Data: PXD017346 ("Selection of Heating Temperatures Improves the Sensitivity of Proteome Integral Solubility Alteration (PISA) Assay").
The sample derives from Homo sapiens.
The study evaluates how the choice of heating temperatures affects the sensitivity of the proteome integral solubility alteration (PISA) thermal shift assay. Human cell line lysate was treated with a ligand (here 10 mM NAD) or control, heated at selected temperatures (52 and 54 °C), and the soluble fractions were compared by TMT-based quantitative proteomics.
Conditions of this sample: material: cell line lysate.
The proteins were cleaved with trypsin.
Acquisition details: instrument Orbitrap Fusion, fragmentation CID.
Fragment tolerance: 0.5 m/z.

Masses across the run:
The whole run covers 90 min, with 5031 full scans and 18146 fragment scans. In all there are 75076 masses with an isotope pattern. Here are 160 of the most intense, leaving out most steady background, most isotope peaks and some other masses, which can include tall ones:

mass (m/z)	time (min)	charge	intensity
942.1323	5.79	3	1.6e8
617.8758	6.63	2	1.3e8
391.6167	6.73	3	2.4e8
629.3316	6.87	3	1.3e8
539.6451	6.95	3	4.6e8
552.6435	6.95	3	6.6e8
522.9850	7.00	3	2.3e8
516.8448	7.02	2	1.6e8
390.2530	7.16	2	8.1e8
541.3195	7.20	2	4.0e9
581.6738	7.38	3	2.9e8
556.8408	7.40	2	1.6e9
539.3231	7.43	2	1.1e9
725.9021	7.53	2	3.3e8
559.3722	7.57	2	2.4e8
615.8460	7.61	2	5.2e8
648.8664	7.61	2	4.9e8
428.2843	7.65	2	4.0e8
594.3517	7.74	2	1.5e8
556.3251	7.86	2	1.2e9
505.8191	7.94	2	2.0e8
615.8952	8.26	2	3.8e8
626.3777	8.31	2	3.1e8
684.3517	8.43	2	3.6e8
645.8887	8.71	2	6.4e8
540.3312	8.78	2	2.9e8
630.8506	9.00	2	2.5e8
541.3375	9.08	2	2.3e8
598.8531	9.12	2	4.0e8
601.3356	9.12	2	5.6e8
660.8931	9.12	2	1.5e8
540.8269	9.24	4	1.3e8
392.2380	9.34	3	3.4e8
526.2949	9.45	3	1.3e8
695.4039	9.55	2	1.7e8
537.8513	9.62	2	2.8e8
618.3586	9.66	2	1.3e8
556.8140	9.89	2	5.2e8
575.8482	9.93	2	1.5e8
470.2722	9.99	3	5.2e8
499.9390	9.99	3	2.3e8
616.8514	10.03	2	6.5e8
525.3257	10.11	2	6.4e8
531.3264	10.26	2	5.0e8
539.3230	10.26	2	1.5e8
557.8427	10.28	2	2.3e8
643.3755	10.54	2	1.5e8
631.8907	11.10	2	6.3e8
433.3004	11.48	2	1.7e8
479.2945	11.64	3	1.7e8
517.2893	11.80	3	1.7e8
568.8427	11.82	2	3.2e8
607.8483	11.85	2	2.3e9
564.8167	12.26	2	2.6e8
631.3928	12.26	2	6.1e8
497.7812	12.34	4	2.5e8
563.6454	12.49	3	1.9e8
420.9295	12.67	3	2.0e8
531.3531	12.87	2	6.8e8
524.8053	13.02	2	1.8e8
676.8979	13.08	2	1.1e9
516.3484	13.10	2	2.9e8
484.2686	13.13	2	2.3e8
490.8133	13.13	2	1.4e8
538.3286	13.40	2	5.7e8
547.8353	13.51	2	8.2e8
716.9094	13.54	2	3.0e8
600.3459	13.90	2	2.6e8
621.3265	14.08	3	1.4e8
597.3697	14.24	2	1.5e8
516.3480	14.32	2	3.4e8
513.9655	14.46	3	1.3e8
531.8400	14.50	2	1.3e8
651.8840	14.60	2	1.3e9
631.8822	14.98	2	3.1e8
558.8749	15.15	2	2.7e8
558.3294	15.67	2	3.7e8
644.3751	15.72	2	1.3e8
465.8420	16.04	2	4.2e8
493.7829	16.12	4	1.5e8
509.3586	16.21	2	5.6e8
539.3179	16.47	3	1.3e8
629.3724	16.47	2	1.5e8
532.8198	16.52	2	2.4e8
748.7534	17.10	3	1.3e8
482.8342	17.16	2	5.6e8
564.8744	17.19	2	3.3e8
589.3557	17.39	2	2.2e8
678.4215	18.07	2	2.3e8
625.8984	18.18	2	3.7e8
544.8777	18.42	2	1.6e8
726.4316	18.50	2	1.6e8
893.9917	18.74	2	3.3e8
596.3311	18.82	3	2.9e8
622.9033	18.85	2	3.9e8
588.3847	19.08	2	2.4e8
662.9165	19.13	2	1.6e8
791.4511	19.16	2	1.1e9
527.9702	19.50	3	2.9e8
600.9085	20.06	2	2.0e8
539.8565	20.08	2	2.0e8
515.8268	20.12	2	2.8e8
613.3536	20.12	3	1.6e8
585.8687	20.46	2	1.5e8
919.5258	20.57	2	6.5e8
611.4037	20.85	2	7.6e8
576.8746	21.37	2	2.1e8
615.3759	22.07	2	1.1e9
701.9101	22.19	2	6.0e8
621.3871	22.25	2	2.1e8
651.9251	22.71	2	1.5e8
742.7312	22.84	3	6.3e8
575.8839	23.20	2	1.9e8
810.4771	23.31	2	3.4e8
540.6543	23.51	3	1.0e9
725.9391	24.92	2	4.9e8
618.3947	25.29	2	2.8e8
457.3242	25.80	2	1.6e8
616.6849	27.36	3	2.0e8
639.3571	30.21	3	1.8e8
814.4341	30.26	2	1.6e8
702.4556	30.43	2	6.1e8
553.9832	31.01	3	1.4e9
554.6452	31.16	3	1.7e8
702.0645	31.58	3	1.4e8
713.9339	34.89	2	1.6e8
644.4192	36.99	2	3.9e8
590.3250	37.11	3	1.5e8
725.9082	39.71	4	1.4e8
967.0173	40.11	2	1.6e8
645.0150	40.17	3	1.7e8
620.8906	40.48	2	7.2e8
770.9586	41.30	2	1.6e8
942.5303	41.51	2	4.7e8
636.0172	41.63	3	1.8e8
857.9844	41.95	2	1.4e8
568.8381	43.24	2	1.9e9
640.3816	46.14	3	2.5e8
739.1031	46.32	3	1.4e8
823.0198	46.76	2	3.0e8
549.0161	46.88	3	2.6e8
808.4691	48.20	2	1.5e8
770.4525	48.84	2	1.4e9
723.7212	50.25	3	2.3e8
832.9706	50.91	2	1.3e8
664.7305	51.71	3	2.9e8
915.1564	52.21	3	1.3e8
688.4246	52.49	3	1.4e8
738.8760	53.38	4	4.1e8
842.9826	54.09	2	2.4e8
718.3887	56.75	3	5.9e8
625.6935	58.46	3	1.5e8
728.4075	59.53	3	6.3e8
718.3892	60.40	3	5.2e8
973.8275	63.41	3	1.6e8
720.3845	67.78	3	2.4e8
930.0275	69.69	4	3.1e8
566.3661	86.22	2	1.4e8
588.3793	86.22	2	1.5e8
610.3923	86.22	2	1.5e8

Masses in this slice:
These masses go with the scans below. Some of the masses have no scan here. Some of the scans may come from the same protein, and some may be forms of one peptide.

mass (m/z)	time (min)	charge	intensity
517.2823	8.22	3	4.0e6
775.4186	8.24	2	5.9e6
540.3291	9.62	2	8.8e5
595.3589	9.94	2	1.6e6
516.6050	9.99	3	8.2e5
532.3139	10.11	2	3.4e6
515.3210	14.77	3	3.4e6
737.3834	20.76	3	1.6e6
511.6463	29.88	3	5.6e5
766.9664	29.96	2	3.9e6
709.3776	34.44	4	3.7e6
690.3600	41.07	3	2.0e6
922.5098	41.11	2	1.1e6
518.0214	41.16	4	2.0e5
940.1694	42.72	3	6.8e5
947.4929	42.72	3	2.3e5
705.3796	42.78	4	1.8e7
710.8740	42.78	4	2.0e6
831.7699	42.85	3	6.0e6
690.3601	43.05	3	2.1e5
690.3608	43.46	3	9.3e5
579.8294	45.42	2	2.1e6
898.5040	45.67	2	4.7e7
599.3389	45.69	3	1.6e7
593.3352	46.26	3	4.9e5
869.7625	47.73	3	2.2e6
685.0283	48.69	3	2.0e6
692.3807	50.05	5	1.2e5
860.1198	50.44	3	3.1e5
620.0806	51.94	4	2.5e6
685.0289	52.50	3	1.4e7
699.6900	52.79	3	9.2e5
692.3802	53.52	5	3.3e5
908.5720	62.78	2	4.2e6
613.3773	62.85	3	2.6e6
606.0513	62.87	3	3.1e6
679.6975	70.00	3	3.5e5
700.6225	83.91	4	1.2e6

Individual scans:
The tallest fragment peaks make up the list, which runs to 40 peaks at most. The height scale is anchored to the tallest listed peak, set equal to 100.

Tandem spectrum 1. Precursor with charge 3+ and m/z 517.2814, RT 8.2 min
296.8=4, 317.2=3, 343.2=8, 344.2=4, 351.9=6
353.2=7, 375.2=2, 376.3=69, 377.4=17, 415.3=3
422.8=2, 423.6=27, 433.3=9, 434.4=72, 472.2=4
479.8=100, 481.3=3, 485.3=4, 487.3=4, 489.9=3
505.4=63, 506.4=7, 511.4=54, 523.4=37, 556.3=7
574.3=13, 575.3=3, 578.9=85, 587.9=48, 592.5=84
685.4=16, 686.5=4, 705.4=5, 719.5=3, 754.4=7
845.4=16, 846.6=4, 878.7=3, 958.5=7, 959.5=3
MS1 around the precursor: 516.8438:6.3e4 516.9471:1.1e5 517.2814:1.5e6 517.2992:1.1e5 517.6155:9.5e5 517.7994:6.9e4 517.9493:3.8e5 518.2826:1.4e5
Fragment annotation:
376.3,y1 +K[TMT6plex]
505.4,y2 +E
592.5,y3 +S
296.8,y3^2
705.4,y4 +L
353.2,y4^2
433.3,y5^2 +C[Carbamidomethyl]
317.2,b1 +[TMT6plex]-S
485.3,b3 +PA
556.3,b4 +A
685.4,b5 +E
343.2,b5^2
845.4,b6 +C[Carbamidomethyl]
423.6,b6^2
958.5,b7 +L
479.8,b7^2
523.4,b8^2 +S
587.9,b9^2 +E
487.3,y2-18
574.3,y3-18
578.9,b9-18^2
511.4,precursor-18^3
377.4,y1 iso1
506.4,y2 iso1
686.5,b5 iso1
959.5,b7 iso1
Possible peptides:
1. [TMT6plex]-SPAAEC[Carbamidomethyl]LSEK[TMT6plex] [high, 99%]
Source protein: Heat shock protein 75 kDa, mitochondrial (TRAP1, Q12931)

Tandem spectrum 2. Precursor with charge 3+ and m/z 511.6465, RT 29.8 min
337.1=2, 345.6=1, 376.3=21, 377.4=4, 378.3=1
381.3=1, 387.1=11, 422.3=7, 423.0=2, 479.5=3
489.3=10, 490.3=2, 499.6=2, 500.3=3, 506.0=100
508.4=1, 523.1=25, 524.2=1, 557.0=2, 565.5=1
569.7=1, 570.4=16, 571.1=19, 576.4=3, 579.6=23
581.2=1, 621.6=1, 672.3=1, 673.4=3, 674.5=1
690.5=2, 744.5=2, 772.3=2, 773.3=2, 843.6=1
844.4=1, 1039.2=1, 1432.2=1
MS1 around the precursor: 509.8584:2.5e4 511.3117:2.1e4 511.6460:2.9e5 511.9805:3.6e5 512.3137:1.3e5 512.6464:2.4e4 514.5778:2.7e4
Fragment annotation:
376.3,y1 +K[TMT6plex]
489.3,y2 +L
576.4,y3 +S
690.5,y4 +N
673.4,b4
387.1,b5^2 +V
479.5,b7^2 +AN
523.1,b8^2 +S
579.6,b9^2 +L
570.4,b9-18^2
506.0,precursor-18^3
377.4,y1 iso1
490.3,y2 iso1
674.5,b4 iso1
Possible peptides:
1. [TMT6plex]-AIQMVANSLK[TMT6plex] [high, 99%]
Source protein: RAC-beta serine/threonine-protein kinase (AKT2, P31751)

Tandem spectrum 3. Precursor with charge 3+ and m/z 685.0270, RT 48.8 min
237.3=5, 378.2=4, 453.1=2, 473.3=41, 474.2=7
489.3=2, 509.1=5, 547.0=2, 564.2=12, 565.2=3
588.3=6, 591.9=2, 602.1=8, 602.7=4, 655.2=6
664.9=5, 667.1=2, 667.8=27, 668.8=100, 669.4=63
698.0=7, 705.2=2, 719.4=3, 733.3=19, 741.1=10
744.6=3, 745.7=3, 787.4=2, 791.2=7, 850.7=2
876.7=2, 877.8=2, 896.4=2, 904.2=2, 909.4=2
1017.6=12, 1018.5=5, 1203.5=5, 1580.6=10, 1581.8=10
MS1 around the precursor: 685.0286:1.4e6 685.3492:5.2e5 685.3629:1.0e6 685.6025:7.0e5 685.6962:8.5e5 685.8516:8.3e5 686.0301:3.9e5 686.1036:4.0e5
Fragment annotation:
473.3,y2 +PK[TMT6plex]
237.3,y2^2
588.3,y3 +D
719.4,y4 +M
705.2,b4
453.1,b6^2 +QA
1017.6,b7 +I
509.1,b7^2
667.8,b9^2 +WM
733.3,b10^2 +M
1580.6,b11 +D
791.2,b11^2
564.2,a3
602.1,y8-18^2 or b8^2
1581.8,b11 iso1
Possible peptides:
1. [TMT6plex]-M[Oxidation]NTLQAIWMMDPK[TMT6plex] [high, 99%]
Source protein: Heat shock protein 75 kDa, mitochondrial (TRAP1, Q12931)

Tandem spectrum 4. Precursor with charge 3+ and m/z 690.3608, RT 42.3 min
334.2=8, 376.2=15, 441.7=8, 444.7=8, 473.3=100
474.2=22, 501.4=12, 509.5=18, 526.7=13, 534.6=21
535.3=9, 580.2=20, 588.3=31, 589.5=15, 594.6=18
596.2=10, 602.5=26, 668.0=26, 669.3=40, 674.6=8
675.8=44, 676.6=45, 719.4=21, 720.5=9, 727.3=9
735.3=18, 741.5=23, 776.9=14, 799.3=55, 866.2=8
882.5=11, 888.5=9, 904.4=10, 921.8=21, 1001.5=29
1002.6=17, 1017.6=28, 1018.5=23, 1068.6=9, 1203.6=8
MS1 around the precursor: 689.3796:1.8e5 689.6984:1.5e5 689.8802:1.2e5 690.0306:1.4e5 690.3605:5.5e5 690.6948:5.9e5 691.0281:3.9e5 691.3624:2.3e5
Compared with scan 3, the neutral mass is about 16.00 Da heavier. Shared peaks include that scan's b9^2, y2 and y3. Moved by the same mass, divided by the ion's charge: that scan's b10^2 to 741.5, b11^2 to 799.3, y4 to 735.3.
Fragment annotation:
376.2,y1 +K[TMT6plex]
473.3,y2 +P
588.3,y3 +D
735.3,y4 +M[Oxidation]
882.5,y5 +M[Oxidation]
441.7,y5^2
534.6,y6^2 +W
888.5,b6
444.7,b6^2
1001.5,b7 +I
501.4,b7^2
594.6,b8^2 +W
668.0,b9^2 +M[Oxidation]
741.5,b10^2 +M[Oxidation]
799.3,b11^2 +D
474.2,y2 iso1
1002.6,b7 iso1
Possible peptides:
1. [TMT6plex]-MNTLQAIWM[Oxidation]M[Oxidation]DPK[TMT6plex] [fairly high, 90%]
2. [TMT6plex]-M[Oxidation]NTLQAIWM[Oxidation]MDPK[TMT6plex] [very low, 5%]
Source protein: Heat shock protein 75 kDa, mitochondrial (TRAP1, Q12931)

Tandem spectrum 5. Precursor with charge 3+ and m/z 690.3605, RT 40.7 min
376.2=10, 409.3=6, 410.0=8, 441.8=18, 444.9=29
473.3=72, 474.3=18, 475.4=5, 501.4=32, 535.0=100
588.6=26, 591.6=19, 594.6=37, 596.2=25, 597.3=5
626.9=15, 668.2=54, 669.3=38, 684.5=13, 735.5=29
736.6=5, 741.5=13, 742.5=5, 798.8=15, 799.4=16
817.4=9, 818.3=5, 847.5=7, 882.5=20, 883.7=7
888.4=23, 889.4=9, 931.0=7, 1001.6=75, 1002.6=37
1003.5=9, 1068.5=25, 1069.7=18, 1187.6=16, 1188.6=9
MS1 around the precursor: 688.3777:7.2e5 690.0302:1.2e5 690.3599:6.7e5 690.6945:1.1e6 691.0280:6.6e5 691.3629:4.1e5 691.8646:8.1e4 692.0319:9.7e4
The same precursor as scan 4, but 2 min earlier. Shared peaks include scan 4's b10^2, y1, y2, y3, y4, y5, y5^2 and y6^2.
Fragment annotation:
376.2,y1 +K[TMT6plex]
473.3,y2 +P
588.6,y3 +D
735.5,y4 +M[Oxidation]
882.5,y5 +M[Oxidation]
441.8,y5^2
1068.5,y6 +W
535.0,y6^2
591.6,y7^2 +I
626.9,y8^2 +A
817.4,b5
409.3,b5^2
888.4,b6 +A
444.9,b6^2
1001.6,b7 +I
501.4,b7^2
1187.6,b8 +W
594.6,b8^2
668.2,b9^2 +M[Oxidation]
741.5,b10^2 +M[Oxidation]
798.8,b11^2 +D
847.5,b12^2 +P
684.5,precursor-18^3
474.3,y2 iso1
736.6,y4 iso1
818.3,b5 iso1
883.7,y5 iso1
889.4,b6 iso1
1002.6,b7 iso1
1069.7,y6 iso1
1188.6,b8 iso1
Possible peptides:
1. [TMT6plex]-MNTLQAIWM[Oxidation]M[Oxidation]DPK[TMT6plex] [high, 99%]
Source protein: Heat shock protein 75 kDa, mitochondrial (TRAP1, Q12931)

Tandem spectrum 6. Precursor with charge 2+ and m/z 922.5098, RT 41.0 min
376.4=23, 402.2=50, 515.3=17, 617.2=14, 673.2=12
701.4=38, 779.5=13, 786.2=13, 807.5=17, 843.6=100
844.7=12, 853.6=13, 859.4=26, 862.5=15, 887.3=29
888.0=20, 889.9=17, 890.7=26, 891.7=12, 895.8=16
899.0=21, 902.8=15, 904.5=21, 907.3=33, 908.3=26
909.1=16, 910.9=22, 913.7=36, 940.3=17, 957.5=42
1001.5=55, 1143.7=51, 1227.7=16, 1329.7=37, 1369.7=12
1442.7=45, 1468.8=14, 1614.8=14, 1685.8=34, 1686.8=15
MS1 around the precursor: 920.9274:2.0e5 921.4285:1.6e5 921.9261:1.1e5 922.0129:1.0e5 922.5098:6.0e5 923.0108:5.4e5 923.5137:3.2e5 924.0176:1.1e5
Fragment annotation:
376.4,y1 +K[TMT6plex]
617.2,y3 +QL
843.6,y5 +PE
957.5,y6 +N
1143.7,y7 +W
1329.7,y8 +W
1442.7,y9 +I
779.5,y10^2 +D
402.2,b2 +[TMT6plex]-GD
515.3,b3 +I
701.4,b4 +W
887.3,b5 +W
1001.5,b6 +N
1227.7,b8 +PE
1468.8,b10 +QL
859.4,a5
913.7,precursor-18^2
844.7,y5 iso1
Possible peptides:
1. [TMT6plex]-GDIWWNPEQLK[TMT6plex] [high, 99%]
Source protein: HEAT repeat-containing protein 1 (HEATR1, Q9H583)

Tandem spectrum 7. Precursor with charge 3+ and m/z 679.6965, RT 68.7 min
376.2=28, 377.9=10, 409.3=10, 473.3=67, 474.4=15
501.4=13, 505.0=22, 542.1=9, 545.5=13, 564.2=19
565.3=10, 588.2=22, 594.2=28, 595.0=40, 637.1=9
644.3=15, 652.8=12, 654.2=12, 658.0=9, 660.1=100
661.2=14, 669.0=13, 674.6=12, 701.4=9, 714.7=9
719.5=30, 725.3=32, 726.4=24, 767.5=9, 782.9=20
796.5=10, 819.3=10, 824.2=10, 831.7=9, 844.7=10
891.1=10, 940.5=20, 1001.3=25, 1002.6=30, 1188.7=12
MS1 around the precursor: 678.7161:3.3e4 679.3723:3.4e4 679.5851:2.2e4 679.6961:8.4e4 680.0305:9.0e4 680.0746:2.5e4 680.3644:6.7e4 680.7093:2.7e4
Compared with scan 3, this peptide measures about 15.99 Da lighter. The peaks in common include that scan's y2, y3 and y4. Moved by the same mass, divided by the ion's charge: that scan's b7 to 1001.3, b7^2 to 501.4, b9^2 to 660.1, b10^2 to 725.3, b11^2 to 782.9.
Fragment annotation:
376.2,y1 +K[TMT6plex]
473.3,y2 +P
588.2,y3 +D
719.5,y4 +M
1001.3,b7
501.4,b7^2
594.2,b8^2 +W
660.1,b9^2 +M
725.3,b10^2 +M
782.9,b11^2 +D
831.7,b12^2 +P
474.4,y2 iso1
Possible peptides:
1. [TMT6plex]-MNTLQAIWMMDPK[TMT6plex] [high, 99%]
Source protein: Heat shock protein 75 kDa, mitochondrial (TRAP1, Q12931)

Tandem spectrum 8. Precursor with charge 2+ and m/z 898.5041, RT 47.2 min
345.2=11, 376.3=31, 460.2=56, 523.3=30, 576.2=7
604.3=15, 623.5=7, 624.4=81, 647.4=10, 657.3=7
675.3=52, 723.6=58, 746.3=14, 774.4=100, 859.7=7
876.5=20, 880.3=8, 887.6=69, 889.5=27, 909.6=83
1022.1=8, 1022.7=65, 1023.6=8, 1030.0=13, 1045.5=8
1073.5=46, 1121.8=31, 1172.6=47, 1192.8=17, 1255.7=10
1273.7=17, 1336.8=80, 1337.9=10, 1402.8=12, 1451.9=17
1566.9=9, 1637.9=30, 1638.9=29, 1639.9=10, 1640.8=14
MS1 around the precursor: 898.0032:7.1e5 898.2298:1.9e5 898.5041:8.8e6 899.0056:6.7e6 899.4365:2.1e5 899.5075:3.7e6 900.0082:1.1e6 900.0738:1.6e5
Fragment annotation:
376.3,y1 +K[TMT6plex]
523.3,y2 +F
624.4,y3 +T
723.6,y4 +V
909.6,y5 +W
1022.7,y6 +I
1121.8,y7 +V
1192.8,y8 +A
1336.8,y10 +GS
1451.9,y11 +D
345.2,b1 +[TMT6plex]-D
460.2,b2 +D
604.3,b4 +GS
675.3,b5 +A
774.4,b6 +V
887.6,b7 +I
1073.5,b8 +W
1172.6,b9 +V
1273.7,b10 +T
657.3,b5-18
1255.7,b10-18
1402.8,b11-18
576.2,a4
647.4,a5
746.3,a6
1045.5,a8
889.5,precursor-18^2
1023.6,y6 iso1
1337.9,y10 iso1
Possible peptides:
1. [TMT6plex]-DDGSAVIWVTFK[TMT6plex] [high, 99%]
Source protein: Coactosin-like protein (COTL1, Q14019)

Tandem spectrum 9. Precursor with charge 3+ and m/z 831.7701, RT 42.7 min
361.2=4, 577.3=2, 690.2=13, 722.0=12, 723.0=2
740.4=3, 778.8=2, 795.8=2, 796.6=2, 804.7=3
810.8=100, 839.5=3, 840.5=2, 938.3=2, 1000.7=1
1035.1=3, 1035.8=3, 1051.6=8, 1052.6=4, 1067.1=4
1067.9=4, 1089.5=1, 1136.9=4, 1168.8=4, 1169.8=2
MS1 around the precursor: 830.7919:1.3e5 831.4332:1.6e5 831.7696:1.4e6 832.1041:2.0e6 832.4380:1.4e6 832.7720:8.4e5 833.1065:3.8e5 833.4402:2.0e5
Fragment annotation:
361.2,y3 +VSR
722.0,y10^2
577.3,b3 +[TMT6plex]-SIF
740.4,b4 +Y
839.5,b5 +V
1051.6,b7 +PD
1067.1,b14^2
840.5,b5 iso1
1052.6,b7 iso1
Possible peptides:
1. [TMT6plex]-SIFYVPDM[Oxidation]K[TMT6plex]PSMFDVSR [medium, 80%]
2. [TMT6plex]-SIFYVPDMK[TMT6plex]PSM[Oxidation]FDVSR [very low, 10%]
Source protein: Heat shock protein 75 kDa, mitochondrial (TRAP1, Q12931)

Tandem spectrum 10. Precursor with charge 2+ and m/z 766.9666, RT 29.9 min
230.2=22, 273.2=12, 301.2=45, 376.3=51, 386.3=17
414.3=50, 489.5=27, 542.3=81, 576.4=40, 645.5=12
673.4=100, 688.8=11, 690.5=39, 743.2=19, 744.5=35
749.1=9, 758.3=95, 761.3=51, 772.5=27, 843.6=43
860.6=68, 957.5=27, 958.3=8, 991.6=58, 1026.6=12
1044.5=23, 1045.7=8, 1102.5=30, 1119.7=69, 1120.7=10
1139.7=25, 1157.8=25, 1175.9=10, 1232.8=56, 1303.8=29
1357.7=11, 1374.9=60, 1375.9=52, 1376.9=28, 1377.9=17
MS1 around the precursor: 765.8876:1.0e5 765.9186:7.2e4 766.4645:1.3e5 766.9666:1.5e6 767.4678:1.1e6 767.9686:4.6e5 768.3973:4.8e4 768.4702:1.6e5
The same neutral mass as scan 2, in a different charge state and at about the same time. Recurring here: that scan's b4, y1, y2, y3 and y4.
Fragment annotation:
376.3,y1 +K[TMT6plex]
489.5,y2 +L
576.4,y3 +S
690.5,y4 +N
761.3,y5 +A
860.6,y6 +V
991.6,y7 +M
1119.7,y8 +Q
1232.8,y9 +I
301.2,b1 +[TMT6plex]-A
414.3,b2 +I
542.3,b3 +Q
673.4,b4 +M
772.5,b5 +V
843.6,b6 +A
957.5,b7 +N
1044.5,b8 +S
1157.8,b9 +L
1026.6,b8-18
1139.7,b9-18
273.2,a1
386.3,a2
645.5,a4
744.5,y5-17 or a5
758.3,precursor-18^2
1045.7,b8 iso1
1120.7,y8 iso1
Possible peptides:
1. [TMT6plex]-AIQMVANSLK[TMT6plex] [high, 99%]
Source protein: RAC-beta serine/threonine-protein kinase (AKT2, P31751)

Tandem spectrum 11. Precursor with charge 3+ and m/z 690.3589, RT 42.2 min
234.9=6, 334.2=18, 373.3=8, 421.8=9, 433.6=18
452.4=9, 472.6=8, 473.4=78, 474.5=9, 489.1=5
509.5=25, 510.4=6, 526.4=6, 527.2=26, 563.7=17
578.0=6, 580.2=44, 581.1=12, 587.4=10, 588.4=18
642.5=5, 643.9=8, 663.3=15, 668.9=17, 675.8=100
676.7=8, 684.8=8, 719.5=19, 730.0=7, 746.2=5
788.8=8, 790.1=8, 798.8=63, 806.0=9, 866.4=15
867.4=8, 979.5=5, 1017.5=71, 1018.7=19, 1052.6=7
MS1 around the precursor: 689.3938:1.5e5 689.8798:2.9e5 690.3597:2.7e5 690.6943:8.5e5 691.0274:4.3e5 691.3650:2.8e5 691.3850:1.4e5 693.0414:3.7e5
The same precursor as scan 5. A modification may sit on another residue here, which would move the fragments between the two sites. Shared peaks include scan 5's b11^2, y2 and y3.
Fragment annotation:
473.4,y2 +PK[TMT6plex]
588.4,y3 +D
719.5,y4 +M
866.4,y5 +M[Oxidation]
1052.6,y6 +W
527.2,y6^2
1017.5,b7
509.5,b7^2
675.8,b9^2 +WM[Oxidation]
798.8,b11^2 +MD
474.5,y2 iso1
867.4,y5 iso1
Possible peptides:
1. [TMT6plex]-M[Oxidation]NTLQAIWM[Oxidation]MDPK[TMT6plex] [high, 99%]
Source protein: Heat shock protein 75 kDa, mitochondrial (TRAP1, Q12931)

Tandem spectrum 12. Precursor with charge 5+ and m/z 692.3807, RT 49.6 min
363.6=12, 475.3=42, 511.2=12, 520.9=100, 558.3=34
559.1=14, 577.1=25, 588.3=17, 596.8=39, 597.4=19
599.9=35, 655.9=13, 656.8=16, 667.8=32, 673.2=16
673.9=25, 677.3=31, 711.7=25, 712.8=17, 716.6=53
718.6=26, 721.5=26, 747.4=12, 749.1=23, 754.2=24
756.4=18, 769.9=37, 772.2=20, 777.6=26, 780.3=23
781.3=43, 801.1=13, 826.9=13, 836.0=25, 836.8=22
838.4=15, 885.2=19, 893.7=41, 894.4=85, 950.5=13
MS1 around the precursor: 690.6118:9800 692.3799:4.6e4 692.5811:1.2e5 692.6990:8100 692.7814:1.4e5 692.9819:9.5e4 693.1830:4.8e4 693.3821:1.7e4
Fragment annotation:
475.3,y2 +VK[TMT6plex]
588.3,y3 +L
599.9,y9^2
836.0,y13^2
893.7,y14^2 +D
950.5,y15^2 +I
577.1,b8^2
894.4,b14^2
716.6,b17^3 +TEE
Possible peptides:
1. [TMT6plex]-LAVIEFHLGVNHIDTEELSAGEEHLVK[TMT6plex] [fairly high, 90%]
Source protein: KIF-binding protein (KIFBP, Q96EK5)

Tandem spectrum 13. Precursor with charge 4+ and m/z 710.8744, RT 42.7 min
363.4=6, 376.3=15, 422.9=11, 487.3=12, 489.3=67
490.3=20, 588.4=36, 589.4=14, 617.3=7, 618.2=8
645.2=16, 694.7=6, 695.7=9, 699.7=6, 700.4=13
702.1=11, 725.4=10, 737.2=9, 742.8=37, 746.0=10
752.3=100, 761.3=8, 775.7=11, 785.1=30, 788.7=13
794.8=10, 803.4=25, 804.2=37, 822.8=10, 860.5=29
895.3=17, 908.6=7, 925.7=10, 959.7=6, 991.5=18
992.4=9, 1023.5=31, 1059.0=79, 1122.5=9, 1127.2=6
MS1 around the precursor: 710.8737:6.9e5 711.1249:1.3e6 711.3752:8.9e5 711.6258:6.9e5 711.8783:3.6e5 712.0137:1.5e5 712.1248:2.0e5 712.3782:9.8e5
Fragment annotation:
376.3,y1 +K[TMT6plex]
489.3,y2 +I
588.4,y3 +V
725.4,y4 +H
363.4,y4^2
803.4,y12^2
860.5,y13^2 +L
925.7,y14^2 +M
617.3,y14^3
761.3,b5
991.5,b7 +TE
1122.5,b8 +M
908.6,b14^2
700.4,y10-18^2
490.3,y2 iso1
589.4,y3 iso1
992.4,b7 iso1
Possible peptides:
1. [TMT6plex]-TEETATEMLTSELQTQAHVIK[TMT6plex] with a sodium ion in place of a proton (+21.982 Da); the site is not settled [fairly high, 90%]
Source protein: A-kinase anchor protein 12 (AKAP12, Q02952)

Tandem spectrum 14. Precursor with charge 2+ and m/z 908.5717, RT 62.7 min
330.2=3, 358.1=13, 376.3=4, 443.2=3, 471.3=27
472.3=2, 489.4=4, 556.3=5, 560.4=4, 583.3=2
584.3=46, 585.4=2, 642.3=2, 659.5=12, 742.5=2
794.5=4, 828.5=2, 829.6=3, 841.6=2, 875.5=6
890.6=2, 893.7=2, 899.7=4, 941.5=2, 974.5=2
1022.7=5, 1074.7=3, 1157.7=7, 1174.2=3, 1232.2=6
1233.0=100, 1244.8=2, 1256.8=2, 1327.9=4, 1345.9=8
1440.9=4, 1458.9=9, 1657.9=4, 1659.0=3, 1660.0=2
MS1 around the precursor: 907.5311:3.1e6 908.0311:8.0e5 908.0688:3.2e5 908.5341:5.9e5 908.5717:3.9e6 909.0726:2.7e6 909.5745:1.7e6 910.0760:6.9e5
Fragment annotation:
376.3,y1 +K[TMT6plex]
489.4,y2 +L
560.4,y3 +A
659.5,y4 +V
875.5,y6 +TD
1022.7,y7 +F
1233.0,y9 +PI
1345.9,y10 +I
1458.9,y11 +L
358.1,b1 +[TMT6plex]-Q
471.3,b2 +L
584.3,b3 +I
794.5,b5 +PI
941.5,b6 +F
1157.7,b8 +TD
1256.8,b9 +V
330.2,a1
443.2,a2
556.3,a3
899.7,precursor-18^2
585.4,b3 iso1
Possible peptides:
1. [TMT6plex]-QLIPIFTDVALK[TMT6plex] [high, 99%]
Source protein: General transcription factor 3C polypeptide 4 (GTF3C4, Q9UKN8)

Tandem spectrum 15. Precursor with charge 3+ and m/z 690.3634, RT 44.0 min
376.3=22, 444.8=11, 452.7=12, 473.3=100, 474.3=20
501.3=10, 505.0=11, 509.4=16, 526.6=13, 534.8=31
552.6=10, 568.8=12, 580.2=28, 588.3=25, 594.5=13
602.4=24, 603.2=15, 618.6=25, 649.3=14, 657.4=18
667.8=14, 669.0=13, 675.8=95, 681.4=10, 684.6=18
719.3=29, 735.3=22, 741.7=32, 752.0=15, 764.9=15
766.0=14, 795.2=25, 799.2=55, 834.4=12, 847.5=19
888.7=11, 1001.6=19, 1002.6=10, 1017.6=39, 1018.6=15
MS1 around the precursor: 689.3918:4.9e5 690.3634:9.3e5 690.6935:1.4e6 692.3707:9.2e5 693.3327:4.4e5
Fragment annotation:
376.3,y1 +K[TMT6plex]
473.3,y2 +P
588.3,y3 +D
735.3,y4 +M[Oxidation]
534.8,y6^2 +WM[Oxidation]
444.8,b6^2
1001.6,b7 +I
501.3,b7^2
594.5,b8^2 +W
667.8,b9^2 +M[Oxidation]
741.7,b10^2 +M[Oxidation]
799.2,b11^2 +D
847.5,b12^2 +P
684.6,precursor-18^3
474.3,y2 iso1
1002.6,b7 iso1
Possible peptides:
1. [TMT6plex]-MNTLQAIWM[Oxidation]M[Oxidation]DPK[TMT6plex] [low, 40%]
2. [TMT6plex]-M[Oxidation]NTLQAIWM[Oxidation]MDPK[TMT6plex] [low, 40%]
3. [TMT6plex]-M[Oxidation]NTLQAIWMM[Oxidation]DPK[TMT6plex] [very low, 5%]
Source protein: Heat shock protein 75 kDa, mitochondrial (TRAP1, Q12931)

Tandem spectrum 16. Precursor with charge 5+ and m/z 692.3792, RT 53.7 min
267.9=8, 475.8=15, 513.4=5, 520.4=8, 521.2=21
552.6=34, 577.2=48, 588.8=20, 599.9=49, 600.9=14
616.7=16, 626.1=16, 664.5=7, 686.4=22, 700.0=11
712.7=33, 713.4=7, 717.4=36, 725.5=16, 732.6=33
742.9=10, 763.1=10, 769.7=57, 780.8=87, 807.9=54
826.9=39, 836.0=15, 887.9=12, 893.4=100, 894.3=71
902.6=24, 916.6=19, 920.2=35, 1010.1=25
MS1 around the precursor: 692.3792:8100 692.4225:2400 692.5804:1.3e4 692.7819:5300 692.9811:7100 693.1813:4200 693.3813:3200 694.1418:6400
Same precursor as scan 12, but 4 min later. Recurring here: that scan's b8^2, y9^2, y13^2 and y14^2.
Fragment annotation:
725.5,y4
599.9,y9^2
836.0,y13^2
893.4,y14^2 +D
717.4,y17^3 +NHI
769.7,y19^3 +GV
513.4,b3 +[TMT6plex]-LAV
902.6,b6 +IEF
520.4,b7^2 +H
577.2,b8^2 +L
780.8,b12^2
Possible peptides:
1. [TMT6plex]-LAVIEFHLGVNHIDTEELSAGEEHLVK[TMT6plex] [high, 99%]
Source protein: KIF-binding protein (KIFBP, Q96EK5)

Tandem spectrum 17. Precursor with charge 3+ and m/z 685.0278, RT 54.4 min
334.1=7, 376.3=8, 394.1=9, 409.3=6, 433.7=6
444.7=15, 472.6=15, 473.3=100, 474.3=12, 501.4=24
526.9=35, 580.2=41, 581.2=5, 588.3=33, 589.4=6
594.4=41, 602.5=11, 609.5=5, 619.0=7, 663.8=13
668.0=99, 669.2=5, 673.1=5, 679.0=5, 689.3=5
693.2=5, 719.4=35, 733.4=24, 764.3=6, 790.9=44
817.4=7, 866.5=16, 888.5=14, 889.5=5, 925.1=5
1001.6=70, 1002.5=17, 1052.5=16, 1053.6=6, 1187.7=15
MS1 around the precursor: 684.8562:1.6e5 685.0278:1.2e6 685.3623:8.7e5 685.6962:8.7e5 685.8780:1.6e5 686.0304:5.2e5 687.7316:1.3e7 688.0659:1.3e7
The same precursor as scan 3, but 6 min later. A modification may sit on another residue here, which would move the fragments between the two sites. Recurring here: that scan's b9^2, b10^2, b11^2, y2, y3 and y4.
Fragment annotation:
376.3,y1 +K[TMT6plex]
473.3,y2 +P
588.3,y3 +D
719.4,y4 +M
866.5,y5 +M[Oxidation]
433.7,y5^2
1052.5,y6 +W
526.9,y6^2
619.0,y8^2 +AI
689.3,b4
817.4,b5 +Q
409.3,b5^2
888.5,b6 +A
444.7,b6^2
1001.6,b7 +I
501.4,b7^2
1187.7,b8 +W
594.4,b8^2
668.0,b9^2 +M[Oxidation]
733.4,b10^2 +M
790.9,b11^2 +D
679.0,precursor-18^3
474.3,y2 iso1
589.4,y3 iso1
889.5,b6 iso1
1002.5,b7 iso1
1053.6,y6 iso1
Possible peptides:
1. [TMT6plex]-MNTLQAIWM[Oxidation]MDPK[TMT6plex] [high, 99%]
Source protein: Heat shock protein 75 kDa, mitochondrial (TRAP1, Q12931)

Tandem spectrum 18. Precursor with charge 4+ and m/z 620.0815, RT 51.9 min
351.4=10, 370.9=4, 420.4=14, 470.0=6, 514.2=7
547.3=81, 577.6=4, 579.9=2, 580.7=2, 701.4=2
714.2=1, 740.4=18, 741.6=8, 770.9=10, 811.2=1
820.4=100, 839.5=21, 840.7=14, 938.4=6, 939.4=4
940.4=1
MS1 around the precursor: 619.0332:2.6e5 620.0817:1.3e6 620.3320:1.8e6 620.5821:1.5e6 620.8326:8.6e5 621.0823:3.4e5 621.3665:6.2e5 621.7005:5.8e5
Fragment annotation:
938.4,y8
470.0,y8^2
820.4,y12^2
547.3,y12^3
579.9,y13^3 +V
577.6,b3 +[TMT6plex]-SIF
740.4,b4 +Y
370.9,b4^2
839.5,b5 +V
420.4,b5^2
741.6,b4 iso1
939.4,y8 iso1
Possible peptides:
1. [TMT6plex]-SIFYVPDMK[TMT6plex]PSMFDVSR [fairly high, 90%]
Source protein: Heat shock protein 75 kDa, mitochondrial (TRAP1, Q12931)

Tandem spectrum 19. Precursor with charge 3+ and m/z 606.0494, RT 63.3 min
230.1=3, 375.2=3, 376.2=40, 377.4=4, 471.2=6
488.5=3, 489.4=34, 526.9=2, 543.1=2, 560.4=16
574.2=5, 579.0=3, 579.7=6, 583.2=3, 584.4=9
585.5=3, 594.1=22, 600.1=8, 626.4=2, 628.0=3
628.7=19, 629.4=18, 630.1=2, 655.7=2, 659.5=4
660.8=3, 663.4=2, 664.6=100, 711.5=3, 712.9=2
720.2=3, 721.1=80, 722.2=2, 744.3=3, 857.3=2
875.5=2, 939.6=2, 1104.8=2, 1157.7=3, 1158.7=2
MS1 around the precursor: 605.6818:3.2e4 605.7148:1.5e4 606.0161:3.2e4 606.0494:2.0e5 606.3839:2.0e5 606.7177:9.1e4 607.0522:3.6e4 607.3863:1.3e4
Same neutral mass as scan 14, at another charge. The peaks in common include scan 14's b3, b8, y1, y2, y3, y4 and y6.
Fragment annotation:
376.2,y1 +K[TMT6plex]
489.4,y2 +L
560.4,y3 +A
659.5,y4 +V
875.5,y6 +TD
584.4,b3 +[TMT6plex]-QLI
1157.7,b8
628.7,b9^2 +V
664.6,b10^2 +A
721.1,b11^2 +L
663.4,b4-18
600.1,precursor-18^3
377.4,y1 iso1
585.5,b3 iso1
1158.7,b8 iso1
Possible peptides:
1. [TMT6plex]-QLIPIFTDVALK[TMT6plex] [high, 99%]
Source protein: General transcription factor 3C polypeptide 4 (GTF3C4, Q9UKN8)

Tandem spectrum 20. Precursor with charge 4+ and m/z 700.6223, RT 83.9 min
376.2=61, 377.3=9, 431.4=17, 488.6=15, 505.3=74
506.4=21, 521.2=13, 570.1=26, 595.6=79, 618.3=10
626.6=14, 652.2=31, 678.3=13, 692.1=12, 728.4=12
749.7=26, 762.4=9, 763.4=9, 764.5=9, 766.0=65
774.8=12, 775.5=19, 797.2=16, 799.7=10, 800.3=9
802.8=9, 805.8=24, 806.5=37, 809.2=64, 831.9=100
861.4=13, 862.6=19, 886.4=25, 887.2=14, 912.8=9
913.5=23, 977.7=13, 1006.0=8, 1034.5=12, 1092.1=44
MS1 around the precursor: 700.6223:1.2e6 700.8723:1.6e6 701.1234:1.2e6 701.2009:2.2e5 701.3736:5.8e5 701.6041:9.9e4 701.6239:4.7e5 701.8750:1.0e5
Fragment annotation:
376.2,y1 +K[TMT6plex]
505.3,y2 +E
618.3,y3 +L
570.1,y8^2
626.6,y9^2 +I
692.1,y10^2 +M
749.7,y11^2 +D
805.8,y12^2 +L
862.6,y13^2 +I
762.4,b5
861.4,b6 +V
595.6,b9^2 +SQI
652.2,b10^2 +L
774.8,b12^2 +DM
831.9,b13^2 +I
766.0,b12-18^2
377.3,y1 iso1
506.4,y2 iso1
Possible peptides:
1. [TMT6plex]-SGTTWVSQILDMIYQGGDLEK[TMT6plex] [high, 99%]
Source protein: Sulfotransferase 1A1 (SULT1A1, P50225) (or a close relative)

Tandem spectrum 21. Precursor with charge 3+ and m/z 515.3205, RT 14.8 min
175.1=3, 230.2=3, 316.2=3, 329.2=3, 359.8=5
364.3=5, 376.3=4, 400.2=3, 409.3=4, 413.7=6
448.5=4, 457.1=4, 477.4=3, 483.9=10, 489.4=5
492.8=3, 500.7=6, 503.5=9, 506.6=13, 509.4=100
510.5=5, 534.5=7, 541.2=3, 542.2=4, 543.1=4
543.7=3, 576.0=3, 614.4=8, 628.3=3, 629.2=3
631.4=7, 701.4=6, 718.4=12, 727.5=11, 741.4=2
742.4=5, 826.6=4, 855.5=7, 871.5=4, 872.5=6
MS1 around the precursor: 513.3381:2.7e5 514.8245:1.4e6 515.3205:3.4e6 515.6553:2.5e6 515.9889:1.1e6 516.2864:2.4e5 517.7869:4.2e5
Fragment annotation:
376.3,y1 +K[TMT6plex]
477.4,y2 +T
631.4,y4 +AT[Dehydrated]
718.4,y5 +S
359.8,y5^2
409.3,y6^2 +V
727.5,b5
364.3,b5^2
826.6,b6 +V
492.8,b8^2 +SA
534.5,b9^2 +T[Dehydrated]
506.6,y8-18^2
483.9,b8-18^2
509.4,precursor-18^3
Possible peptides:
1. [TMT6plex]-STPVIVSAT[Dehydrated]TK[TMT6plex] [medium, 65%]
2. [TMT6plex]-STPVIVSATT[Dehydrated]K[TMT6plex] [very low, 25%]
Source protein: A-kinase anchor protein 12 (AKAP12, Q02952)

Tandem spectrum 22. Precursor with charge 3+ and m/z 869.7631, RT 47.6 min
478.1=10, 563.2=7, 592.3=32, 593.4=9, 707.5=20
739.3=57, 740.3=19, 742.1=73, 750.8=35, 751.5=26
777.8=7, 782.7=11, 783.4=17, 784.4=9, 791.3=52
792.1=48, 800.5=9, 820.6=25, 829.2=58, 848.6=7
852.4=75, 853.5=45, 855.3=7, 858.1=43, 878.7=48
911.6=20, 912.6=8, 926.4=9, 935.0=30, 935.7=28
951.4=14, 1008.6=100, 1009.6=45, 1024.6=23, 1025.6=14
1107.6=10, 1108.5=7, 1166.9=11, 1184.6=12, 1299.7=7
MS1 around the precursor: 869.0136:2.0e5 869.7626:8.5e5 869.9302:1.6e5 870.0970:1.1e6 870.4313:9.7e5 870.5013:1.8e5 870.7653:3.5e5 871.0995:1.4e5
Fragment annotation:
478.1,y4
592.3,y5 +N
739.3,y6 +F
852.4,y7 +L
951.4,y8 +V
1107.6,y10 +VG
563.2,b3 +[TMT6plex]-YGL
783.4,b5 +GY
911.6,b6 +Q
1024.6,b7 +L
1184.6,b8 +C[Carbamidomethyl]
1299.7,b9 +D
707.5,b10^2 +N
750.8,b11^2 +S
800.5,b12^2 +V
829.2,b13^2 +G
878.7,b14^2 +V
935.0,b15^2 +L
1166.9,b19^2
742.1,b11-18^2
791.3,b12-18^2
926.4,b15-18^2 or b15-17^2
1008.6,y9 or b16^2
593.4,y5 iso1
740.3,y6 iso1
784.4,b5 iso1
853.5,y7 iso1
912.6,b6 iso1
1025.6,b7 iso1
1108.5,y10 iso1
Possible peptides:
1. [TMT6plex]-YGLGYQLC[Carbamidomethyl]DNSVGVLFNDSTR [high, 99%]
Source protein: Serine/threonine-protein kinase PLK1 (PLK1, P53350)

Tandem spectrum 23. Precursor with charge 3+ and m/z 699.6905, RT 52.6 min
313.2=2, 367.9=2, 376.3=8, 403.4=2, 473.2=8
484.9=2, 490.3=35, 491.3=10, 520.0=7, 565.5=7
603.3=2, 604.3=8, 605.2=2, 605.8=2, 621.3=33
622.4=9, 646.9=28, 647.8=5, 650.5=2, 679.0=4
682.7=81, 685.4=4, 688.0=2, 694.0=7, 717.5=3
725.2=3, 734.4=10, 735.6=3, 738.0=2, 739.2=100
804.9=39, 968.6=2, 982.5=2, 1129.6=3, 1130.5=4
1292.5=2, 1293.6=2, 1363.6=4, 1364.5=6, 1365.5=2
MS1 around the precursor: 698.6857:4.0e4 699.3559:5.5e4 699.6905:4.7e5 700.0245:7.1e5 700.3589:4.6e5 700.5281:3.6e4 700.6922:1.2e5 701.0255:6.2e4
Fragment annotation:
376.3,y1 +K[TMT6plex]
490.3,y2 +N
621.3,y3 +M
734.4,y4 +I
968.6,y6 +YA
484.9,y6^2
982.5,b6
1129.6,b7 +F
565.5,b7^2
1292.5,b8 +Y
646.9,b8^2
1363.6,b9 +A
682.7,b9^2
739.2,b10^2 +I
804.9,b11^2 +M
473.2,y2-17
604.3,y3-17
717.5,y4-17
694.0,precursor-18^3
491.3,y2 iso1
605.2,y3-17 iso1
622.4,y3 iso1
735.6,y4 iso1
Possible peptides:
1. [TMT6plex]-SDLYNC[Carbamidomethyl]FYAIMNK[TMT6plex] [high, 99%]
Source protein: TBC1 domain family member 23 (TBC1D23, Q9NUY8)

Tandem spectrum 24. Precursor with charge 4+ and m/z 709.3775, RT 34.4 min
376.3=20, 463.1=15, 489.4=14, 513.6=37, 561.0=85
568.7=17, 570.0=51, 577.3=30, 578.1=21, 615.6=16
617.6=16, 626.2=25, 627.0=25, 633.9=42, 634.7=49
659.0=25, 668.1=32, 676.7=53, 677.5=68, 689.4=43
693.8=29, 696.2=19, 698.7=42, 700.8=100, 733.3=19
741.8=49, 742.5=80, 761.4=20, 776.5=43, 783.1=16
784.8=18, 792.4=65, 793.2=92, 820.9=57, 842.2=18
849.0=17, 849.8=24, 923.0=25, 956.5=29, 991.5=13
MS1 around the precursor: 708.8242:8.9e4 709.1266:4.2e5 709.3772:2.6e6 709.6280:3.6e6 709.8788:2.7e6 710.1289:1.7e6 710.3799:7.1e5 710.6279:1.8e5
Compared with scan 13, the neutral mass is about 5.99 Da lighter. The peaks in common include scan 13's b5, b7, y1 and y2. Shifted by that mass, divided by the ion's charge: scan 13's y14^2 to 923.0, y14^3 to 615.6.
Fragment annotation:
376.3,y1 +K[TMT6plex]
489.4,y2 +I
463.1,y6^2
513.6,y7^2 +T
577.3,y8^2 +Q
633.9,y9^2 +L
698.7,y10^2 +E
741.8,y11^2 +S
792.4,y12^2 +T
849.0,y13^2 +L
923.0,y14^2 +M[Oxidation]
615.6,y14^3
761.4,b5
991.5,b7 +TE
676.7,b10^2 +M[Oxidation]LT
784.8,b12^2 +SE
Possible peptides:
1. [TMT6plex]-TEETATEM[Oxidation]LTSELQTQAHVIK[TMT6plex] [high, 99%]
Source protein: A-kinase anchor protein 12 (AKAP12, Q02952)

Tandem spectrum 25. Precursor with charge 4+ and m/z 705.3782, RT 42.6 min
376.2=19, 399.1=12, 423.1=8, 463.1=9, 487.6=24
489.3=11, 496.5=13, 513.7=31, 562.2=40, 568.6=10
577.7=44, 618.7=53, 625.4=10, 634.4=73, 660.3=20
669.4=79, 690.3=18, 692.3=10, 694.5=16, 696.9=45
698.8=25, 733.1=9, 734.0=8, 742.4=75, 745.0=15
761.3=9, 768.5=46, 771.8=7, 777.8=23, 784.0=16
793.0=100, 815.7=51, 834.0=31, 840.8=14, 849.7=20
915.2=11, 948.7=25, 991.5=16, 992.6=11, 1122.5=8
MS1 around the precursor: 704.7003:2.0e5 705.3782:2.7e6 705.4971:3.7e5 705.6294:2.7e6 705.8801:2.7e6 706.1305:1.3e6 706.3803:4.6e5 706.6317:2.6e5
Relative to scan 24, the neutral mass is about 16.00 Da lighter. Recurring here: scan 24's b5, b7, y1, y2, y6^2 and y10^2.
Fragment annotation:
376.2,y1 +K[TMT6plex]
489.3,y2 +I
399.1,y5^2 +AHV
463.1,y6^2 +Q
698.8,y10^2
690.3,b4
761.3,b5 +A
991.5,b7 +TE
1122.5,b8 +M
733.1,y11-18^2
992.6,b7 iso1
Possible peptides:
1. [TMT6plex]-TEETATEMLTSELQTQAHVIK[TMT6plex] [high, 99%]
Source protein: A-kinase anchor protein 12 (AKAP12, Q02952)

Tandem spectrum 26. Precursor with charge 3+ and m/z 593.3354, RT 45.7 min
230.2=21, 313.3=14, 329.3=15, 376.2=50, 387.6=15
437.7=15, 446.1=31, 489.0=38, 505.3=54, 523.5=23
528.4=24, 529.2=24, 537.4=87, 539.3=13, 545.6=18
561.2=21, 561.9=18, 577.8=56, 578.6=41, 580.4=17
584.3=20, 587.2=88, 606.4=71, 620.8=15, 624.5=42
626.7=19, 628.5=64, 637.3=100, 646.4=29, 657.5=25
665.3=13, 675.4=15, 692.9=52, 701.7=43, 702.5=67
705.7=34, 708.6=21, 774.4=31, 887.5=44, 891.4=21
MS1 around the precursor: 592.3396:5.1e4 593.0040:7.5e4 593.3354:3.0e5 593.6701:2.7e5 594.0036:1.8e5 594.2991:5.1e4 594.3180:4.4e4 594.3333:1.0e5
Against scan 8, the neutral mass is about 18.01 Da lighter. Recurring here: that scan's b5, b6, b7, y1 and y2. Moved by the same mass: scan 8's y3 to 606.4, y4 to 705.7, y5 to 891.4.
Fragment annotation:
376.2,y1 +K[TMT6plex]
523.5,y2 +F
606.4,y3 +T[Dehydrated]
705.7,y4 +V
891.4,y5 +W
675.4,b5
774.4,b6 +V
387.6,b6^2
887.5,b7 +I
537.4,b8^2 +W
587.2,b9^2 +V
628.5,b10^2 +T[Dehydrated]
701.7,b11^2 +F
505.3,y2-18
708.6,y11-18^2
657.5,b5-18
528.4,b8-18^2
577.8,b9-18^2
Possible peptides:
1. [TMT6plex]-DDGSAVIWVT[Dehydrated]FK[TMT6plex] [medium, 70%]
Source protein: Coactosin-like protein (COTL1, Q14019), if the peptide is right

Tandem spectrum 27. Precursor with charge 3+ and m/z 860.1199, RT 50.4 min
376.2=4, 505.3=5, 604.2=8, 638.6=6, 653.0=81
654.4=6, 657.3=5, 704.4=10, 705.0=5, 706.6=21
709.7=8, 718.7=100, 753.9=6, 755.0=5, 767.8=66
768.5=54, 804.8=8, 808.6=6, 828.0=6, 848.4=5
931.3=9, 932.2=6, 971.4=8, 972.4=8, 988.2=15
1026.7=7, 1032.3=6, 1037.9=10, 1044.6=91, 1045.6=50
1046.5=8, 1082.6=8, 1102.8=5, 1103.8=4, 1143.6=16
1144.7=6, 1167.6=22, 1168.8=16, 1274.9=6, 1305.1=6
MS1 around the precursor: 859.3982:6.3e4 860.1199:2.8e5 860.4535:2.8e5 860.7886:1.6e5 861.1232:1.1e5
Fragment annotation:
376.2,y1 +K[TMT6plex]
505.3,y2 +E
604.2,y3 +V
1044.6,y7
1143.6,y8 +V
1274.9,y9 +M
706.6,y10^2 +H
804.8,y12^2 +PV
971.4,b6
1167.6,b8 +PV
653.0,b9^2 +H
718.7,b10^2 +M
767.8,b11^2 +V
931.3,b14^2 +PTE
988.2,b15^2 +L
1037.9,b16^2 +V
1026.7,y7-18
1045.6,y7 iso1
1144.7,y8 iso1
1168.8,b8 iso1
Possible peptides:
1. [TMT6plex]-ADYFNMPVHMVPTELVEK[TMT6plex] [high, 99%]
Source protein: Lysine-specific demethylase 5C (KDM5C, P41229)

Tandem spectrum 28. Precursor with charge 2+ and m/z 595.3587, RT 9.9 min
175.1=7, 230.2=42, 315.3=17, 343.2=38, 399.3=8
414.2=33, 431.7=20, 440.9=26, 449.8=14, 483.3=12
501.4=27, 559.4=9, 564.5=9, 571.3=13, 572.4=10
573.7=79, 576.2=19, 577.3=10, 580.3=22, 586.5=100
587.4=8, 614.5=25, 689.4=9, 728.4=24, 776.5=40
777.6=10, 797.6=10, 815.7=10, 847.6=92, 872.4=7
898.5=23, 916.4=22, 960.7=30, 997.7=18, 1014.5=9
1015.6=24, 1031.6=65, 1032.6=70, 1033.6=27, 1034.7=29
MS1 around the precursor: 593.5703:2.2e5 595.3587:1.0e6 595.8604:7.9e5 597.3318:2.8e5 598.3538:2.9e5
Fragment annotation:
175.1,y1 +R
576.2,y5
689.4,y6 +I
776.5,y7 +S
847.6,y8 +A
343.2,b1 +[TMT6plex]-L
414.2,b2 +A
501.4,b3 +S
614.5,b4 +I
728.4,b5 +N
815.7,b6 +S
916.4,b7 +T
1015.6,b8 +V
483.3,b3-18
797.6,b6-18
898.5,b7-18
997.7,b8-18
315.3,a1
586.5,precursor-18^2
777.6,y7 iso1
Possible peptides:
1. [TMT6plex]-LASINSTVR [high, 99%]
Source protein: DNA damage-binding protein 1 (DDB1, Q16531)

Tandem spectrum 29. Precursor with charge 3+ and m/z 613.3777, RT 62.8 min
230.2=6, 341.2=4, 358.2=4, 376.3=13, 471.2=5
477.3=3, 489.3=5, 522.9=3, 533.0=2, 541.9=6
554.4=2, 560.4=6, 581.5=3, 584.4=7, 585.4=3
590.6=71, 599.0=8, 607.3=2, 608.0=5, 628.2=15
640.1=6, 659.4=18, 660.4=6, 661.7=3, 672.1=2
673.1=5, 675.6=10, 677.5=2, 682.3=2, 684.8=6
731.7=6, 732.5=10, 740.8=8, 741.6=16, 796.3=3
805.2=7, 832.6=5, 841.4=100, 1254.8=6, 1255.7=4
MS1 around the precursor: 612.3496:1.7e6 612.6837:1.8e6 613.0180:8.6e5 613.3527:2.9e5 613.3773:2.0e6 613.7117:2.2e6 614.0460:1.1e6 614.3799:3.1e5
Relative to scan 14, this peptide measures about 21.98 Da heavier. Recurring here: that scan's b1, b3, y1, y2, y3 and y4. Shifted by that mass: scan 14's y9 to 1254.8.
Fragment annotation:
376.3,y1 +K[TMT6plex]
489.3,y2 +L
560.4,y3 +A
659.4,y4 +V
522.9,y7^2 +FTD[Cation:Na]
1254.8,y9 +PI
628.2,y9^2
358.2,b1 +[TMT6plex]-Q
584.4,b3 +LI
590.6,b8^2
581.5,b8-18^2
675.6,b10^2 or y10-18^2
585.4,b3 iso1
660.4,y4 iso1
1255.7,y9 iso1
Possible peptides:
1. [TMT6plex]-QLIPIFTDVALK[TMT6plex] + a sodium ion in place of a proton (+21.982 Da) (site open) [fairly high, 90%]
Source protein: General transcription factor 3C polypeptide 4 (GTF3C4, Q9UKN8)

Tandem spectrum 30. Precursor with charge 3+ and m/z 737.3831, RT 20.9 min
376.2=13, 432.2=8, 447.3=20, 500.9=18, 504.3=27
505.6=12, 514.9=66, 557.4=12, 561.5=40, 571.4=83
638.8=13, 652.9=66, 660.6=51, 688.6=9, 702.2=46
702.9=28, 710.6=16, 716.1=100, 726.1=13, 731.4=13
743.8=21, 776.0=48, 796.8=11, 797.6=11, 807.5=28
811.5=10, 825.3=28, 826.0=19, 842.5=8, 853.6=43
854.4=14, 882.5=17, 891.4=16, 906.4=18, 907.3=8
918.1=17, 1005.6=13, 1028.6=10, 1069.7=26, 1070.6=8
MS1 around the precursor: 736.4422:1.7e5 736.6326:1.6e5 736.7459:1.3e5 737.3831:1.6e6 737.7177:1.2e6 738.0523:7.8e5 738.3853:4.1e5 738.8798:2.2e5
Fragment annotation:
376.2,y1 +K[TMT6plex]
447.3,y2 +A
561.5,y3 +N
807.5,y5 +M[Oxidation]V
906.4,y6 +V
1069.7,y7 +Y
432.2,b2 +[TMT6plex]-SD
891.4,b6
1028.6,b7 +H
514.9,b7^2
571.4,b8^2 +L
652.9,b9^2 +Y
702.2,b10^2 +V
776.0,b11^2 +M[Oxidation]
825.3,b12^2 +V
882.5,b13^2 +N
918.1,b14^2 +A
660.6,y4 or y9^2
907.3,y6 iso1
1070.6,y7 iso1
Possible peptides:
1. [TMT6plex]-SDC[Carbamidomethyl]LGEHLYVM[Oxidation]VNAK[TMT6plex] [high, 99%]
Source protein: Methylosome subunit pICln (CLNS1A, P54105)

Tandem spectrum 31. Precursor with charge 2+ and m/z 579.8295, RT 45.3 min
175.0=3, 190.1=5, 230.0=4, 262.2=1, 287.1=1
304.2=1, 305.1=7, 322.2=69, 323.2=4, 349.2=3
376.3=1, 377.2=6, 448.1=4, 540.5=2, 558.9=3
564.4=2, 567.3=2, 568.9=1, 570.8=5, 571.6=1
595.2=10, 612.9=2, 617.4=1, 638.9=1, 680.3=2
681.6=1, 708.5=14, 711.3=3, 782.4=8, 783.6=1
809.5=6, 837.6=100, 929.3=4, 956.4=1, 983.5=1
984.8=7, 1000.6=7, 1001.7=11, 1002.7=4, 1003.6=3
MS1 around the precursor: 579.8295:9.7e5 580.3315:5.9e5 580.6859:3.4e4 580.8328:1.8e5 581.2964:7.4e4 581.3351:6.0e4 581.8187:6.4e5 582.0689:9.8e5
Fragment annotation:
175.0,y1 +R
322.2,y2 +F
564.4,y4 +LE
711.3,y5 +F
782.4,y6 +A
377.2,b1 +[TMT6plex]-F
448.1,b2 +A
595.2,b3 +F
708.5,b4 +L
837.6,b5 +E
984.8,b6 +F
305.1,y2-17
349.2,a1
809.5,a5
570.8,precursor-18^2
783.6,y6 iso1
Possible peptides:
1. [TMT6plex]-FAFLEFR [high, 99%]
Source protein: Splicing factor U2AF 65 kDa subunit (U2AF2, P26368)

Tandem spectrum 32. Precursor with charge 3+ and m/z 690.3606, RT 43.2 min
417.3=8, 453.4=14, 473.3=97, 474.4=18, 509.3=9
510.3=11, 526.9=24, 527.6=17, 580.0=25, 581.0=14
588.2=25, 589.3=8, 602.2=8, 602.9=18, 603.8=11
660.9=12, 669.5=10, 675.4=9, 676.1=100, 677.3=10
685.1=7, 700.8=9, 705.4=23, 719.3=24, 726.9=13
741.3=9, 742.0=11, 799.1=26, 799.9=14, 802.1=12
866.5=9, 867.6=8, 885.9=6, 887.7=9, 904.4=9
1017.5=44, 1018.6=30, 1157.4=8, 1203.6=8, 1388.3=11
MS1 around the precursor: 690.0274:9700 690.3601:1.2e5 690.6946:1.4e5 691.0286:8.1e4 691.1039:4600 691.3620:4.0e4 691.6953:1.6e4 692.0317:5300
The same precursor as scan 5, but 2 min later. A modification may sit on another residue here, which would move the fragments between the two sites. Recurring here: scan 5's b10^2, b11^2, y2 and y3.
Fragment annotation:
473.3,y2 +PK[TMT6plex]
588.2,y3 +D
719.3,y4 +M
866.5,y5 +M[Oxidation]
526.9,y6^2 +W
705.4,b4
417.3,b5^2 +Q
904.4,b6 +A
1017.5,b7 +I
509.3,b7^2
1203.6,b8 +W
602.2,b8^2
676.1,b9^2 +M[Oxidation]
741.3,b10^2 +M
799.1,b11^2 +D
474.4,y2 iso1
589.3,y3 iso1
1018.6,b7 iso1
Possible peptides:
1. [TMT6plex]-M[Oxidation]NTLQAIWM[Oxidation]MDPK[TMT6plex] [high, 98%]
Source protein: Heat shock protein 75 kDa, mitochondrial (TRAP1, Q12931)

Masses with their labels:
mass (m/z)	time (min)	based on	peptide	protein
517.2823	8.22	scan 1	[TMT6plex]-SPAAEC[Carbamidomethyl]LSEK[TMT6plex]	TRAP1
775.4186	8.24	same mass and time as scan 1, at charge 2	[TMT6plex]-SPAAEC[Carbamidomethyl]LSEK[TMT6plex]	TRAP1
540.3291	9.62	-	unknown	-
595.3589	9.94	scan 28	[TMT6plex]-LASINSTVR	DDB1
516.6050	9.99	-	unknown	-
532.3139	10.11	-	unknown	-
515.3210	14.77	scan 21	[TMT6plex]-STPVIVSAT[Dehydrated]TK[TMT6plex] (site uncertain)	AKAP12
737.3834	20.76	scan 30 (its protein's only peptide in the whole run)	[TMT6plex]-SDC[Carbamidomethyl]LGEHLYVM[Oxidation]VNAK[TMT6plex]	CLNS1A (rests on one peptide)
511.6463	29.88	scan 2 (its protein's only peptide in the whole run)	[TMT6plex]-AIQMVANSLK[TMT6plex]	AKT2 (rests on one peptide)
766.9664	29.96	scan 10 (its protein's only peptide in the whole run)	[TMT6plex]-AIQMVANSLK[TMT6plex]	AKT2 (rests on one peptide)
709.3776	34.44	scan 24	[TMT6plex]-TEETATEM[Oxidation]LTSELQTQAHVIK[TMT6plex]	AKAP12
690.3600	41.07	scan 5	[TMT6plex]-MNTLQAIWM[Oxidation]M[Oxidation]DPK[TMT6plex]	TRAP1
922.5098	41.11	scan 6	[TMT6plex]-GDIWWNPEQLK[TMT6plex]	HEATR1
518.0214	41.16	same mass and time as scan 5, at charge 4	[TMT6plex]-MNTLQAIWM[Oxidation]M[Oxidation]DPK[TMT6plex]	TRAP1
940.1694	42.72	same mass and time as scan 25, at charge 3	[TMT6plex]-TEETATEMLTSELQTQAHVIK[TMT6plex]	AKAP12
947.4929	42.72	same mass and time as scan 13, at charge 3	[TMT6plex]-TEETATEMLTSELQTQAHVIK[TMT6plex] with a sodium ion in place of a proton (+21.982 Da) (unlocalised)	AKAP12
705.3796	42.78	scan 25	[TMT6plex]-TEETATEMLTSELQTQAHVIK[TMT6plex]	AKAP12
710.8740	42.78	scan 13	[TMT6plex]-TEETATEMLTSELQTQAHVIK[TMT6plex] and a sodium ion in place of a proton (+21.982 Da), position not fixed by the fragments	AKAP12
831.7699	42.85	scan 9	[TMT6plex]-SIFYVPDM[Oxidation]K[TMT6plex]PSMFDVSR (site uncertain)	TRAP1
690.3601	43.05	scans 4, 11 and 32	[TMT6plex]-M[Oxidation]NTLQAIWM[Oxidation]MDPK[TMT6plex]	TRAP1
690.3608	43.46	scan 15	[TMT6plex]-MNTLQAIWM[Oxidation]M[Oxidation]DPK[TMT6plex] (site uncertain)	TRAP1
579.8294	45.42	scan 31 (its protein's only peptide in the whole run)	[TMT6plex]-FAFLEFR	U2AF2 (rests on one peptide)
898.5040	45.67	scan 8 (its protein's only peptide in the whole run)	[TMT6plex]-DDGSAVIWVTFK[TMT6plex]	COTL1 (rests on one peptide)
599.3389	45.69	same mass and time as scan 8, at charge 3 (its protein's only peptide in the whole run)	[TMT6plex]-DDGSAVIWVTFK[TMT6plex]	COTL1 (rests on one peptide)
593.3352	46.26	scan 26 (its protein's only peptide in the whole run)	[TMT6plex]-DDGSAVIWVT[Dehydrated]FK[TMT6plex] (uncertain)	COTL1, if the peptide is right (rests on one peptide)
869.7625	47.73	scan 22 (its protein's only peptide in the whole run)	[TMT6plex]-YGLGYQLC[Carbamidomethyl]DNSVGVLFNDSTR	PLK1 (rests on one peptide)
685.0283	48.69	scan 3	[TMT6plex]-M[Oxidation]NTLQAIWMMDPK[TMT6plex]	TRAP1
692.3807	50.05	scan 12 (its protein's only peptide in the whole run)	[TMT6plex]-LAVIEFHLGVNHIDTEELSAGEEHLVK[TMT6plex]	KIFBP (rests on one peptide)
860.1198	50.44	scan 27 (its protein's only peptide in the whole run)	[TMT6plex]-ADYFNMPVHMVPTELVEK[TMT6plex]	KDM5C (rests on one peptide)
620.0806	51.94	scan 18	[TMT6plex]-SIFYVPDMK[TMT6plex]PSMFDVSR	TRAP1
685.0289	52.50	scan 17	[TMT6plex]-MNTLQAIWM[Oxidation]MDPK[TMT6plex]	TRAP1
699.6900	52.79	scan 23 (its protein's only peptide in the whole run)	[TMT6plex]-SDLYNC[Carbamidomethyl]FYAIMNK[TMT6plex]	TBC1D23 (rests on one peptide)
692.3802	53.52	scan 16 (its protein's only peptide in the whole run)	[TMT6plex]-LAVIEFHLGVNHIDTEELSAGEEHLVK[TMT6plex]	KIFBP (rests on one peptide)
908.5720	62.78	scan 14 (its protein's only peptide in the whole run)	[TMT6plex]-QLIPIFTDVALK[TMT6plex]	GTF3C4 (rests on one peptide)
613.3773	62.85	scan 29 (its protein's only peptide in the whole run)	[TMT6plex]-QLIPIFTDVALK[TMT6plex] with a sodium ion in place of a proton (+21.982 Da) (unlocalised)	GTF3C4 (rests on one peptide)
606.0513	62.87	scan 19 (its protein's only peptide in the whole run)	[TMT6plex]-QLIPIFTDVALK[TMT6plex]	GTF3C4 (rests on one peptide)
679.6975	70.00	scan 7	[TMT6plex]-MNTLQAIWMMDPK[TMT6plex]	TRAP1
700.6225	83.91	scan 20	[TMT6plex]-SGTTWVSQILDMIYQGGDLEK[TMT6plex]	SULT1A1 (or a close relative)

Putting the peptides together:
- Scans 1, 3, 4, 5, 7, 9, 11, 15, 17, 18 and 32: 3 peptides of Heat shock protein 75 kDa, mitochondrial (TRAP1, Q12931). These scans cover residues 292-304, 341-357 and 568-577 of its 704 residues.
- Scans 13, 21, 24 and 25: 2 peptides of A-kinase anchor protein 12 (AKAP12, Q02952). These scans cover residues 1483-1493 and 1564-1584 of its 1782 residues.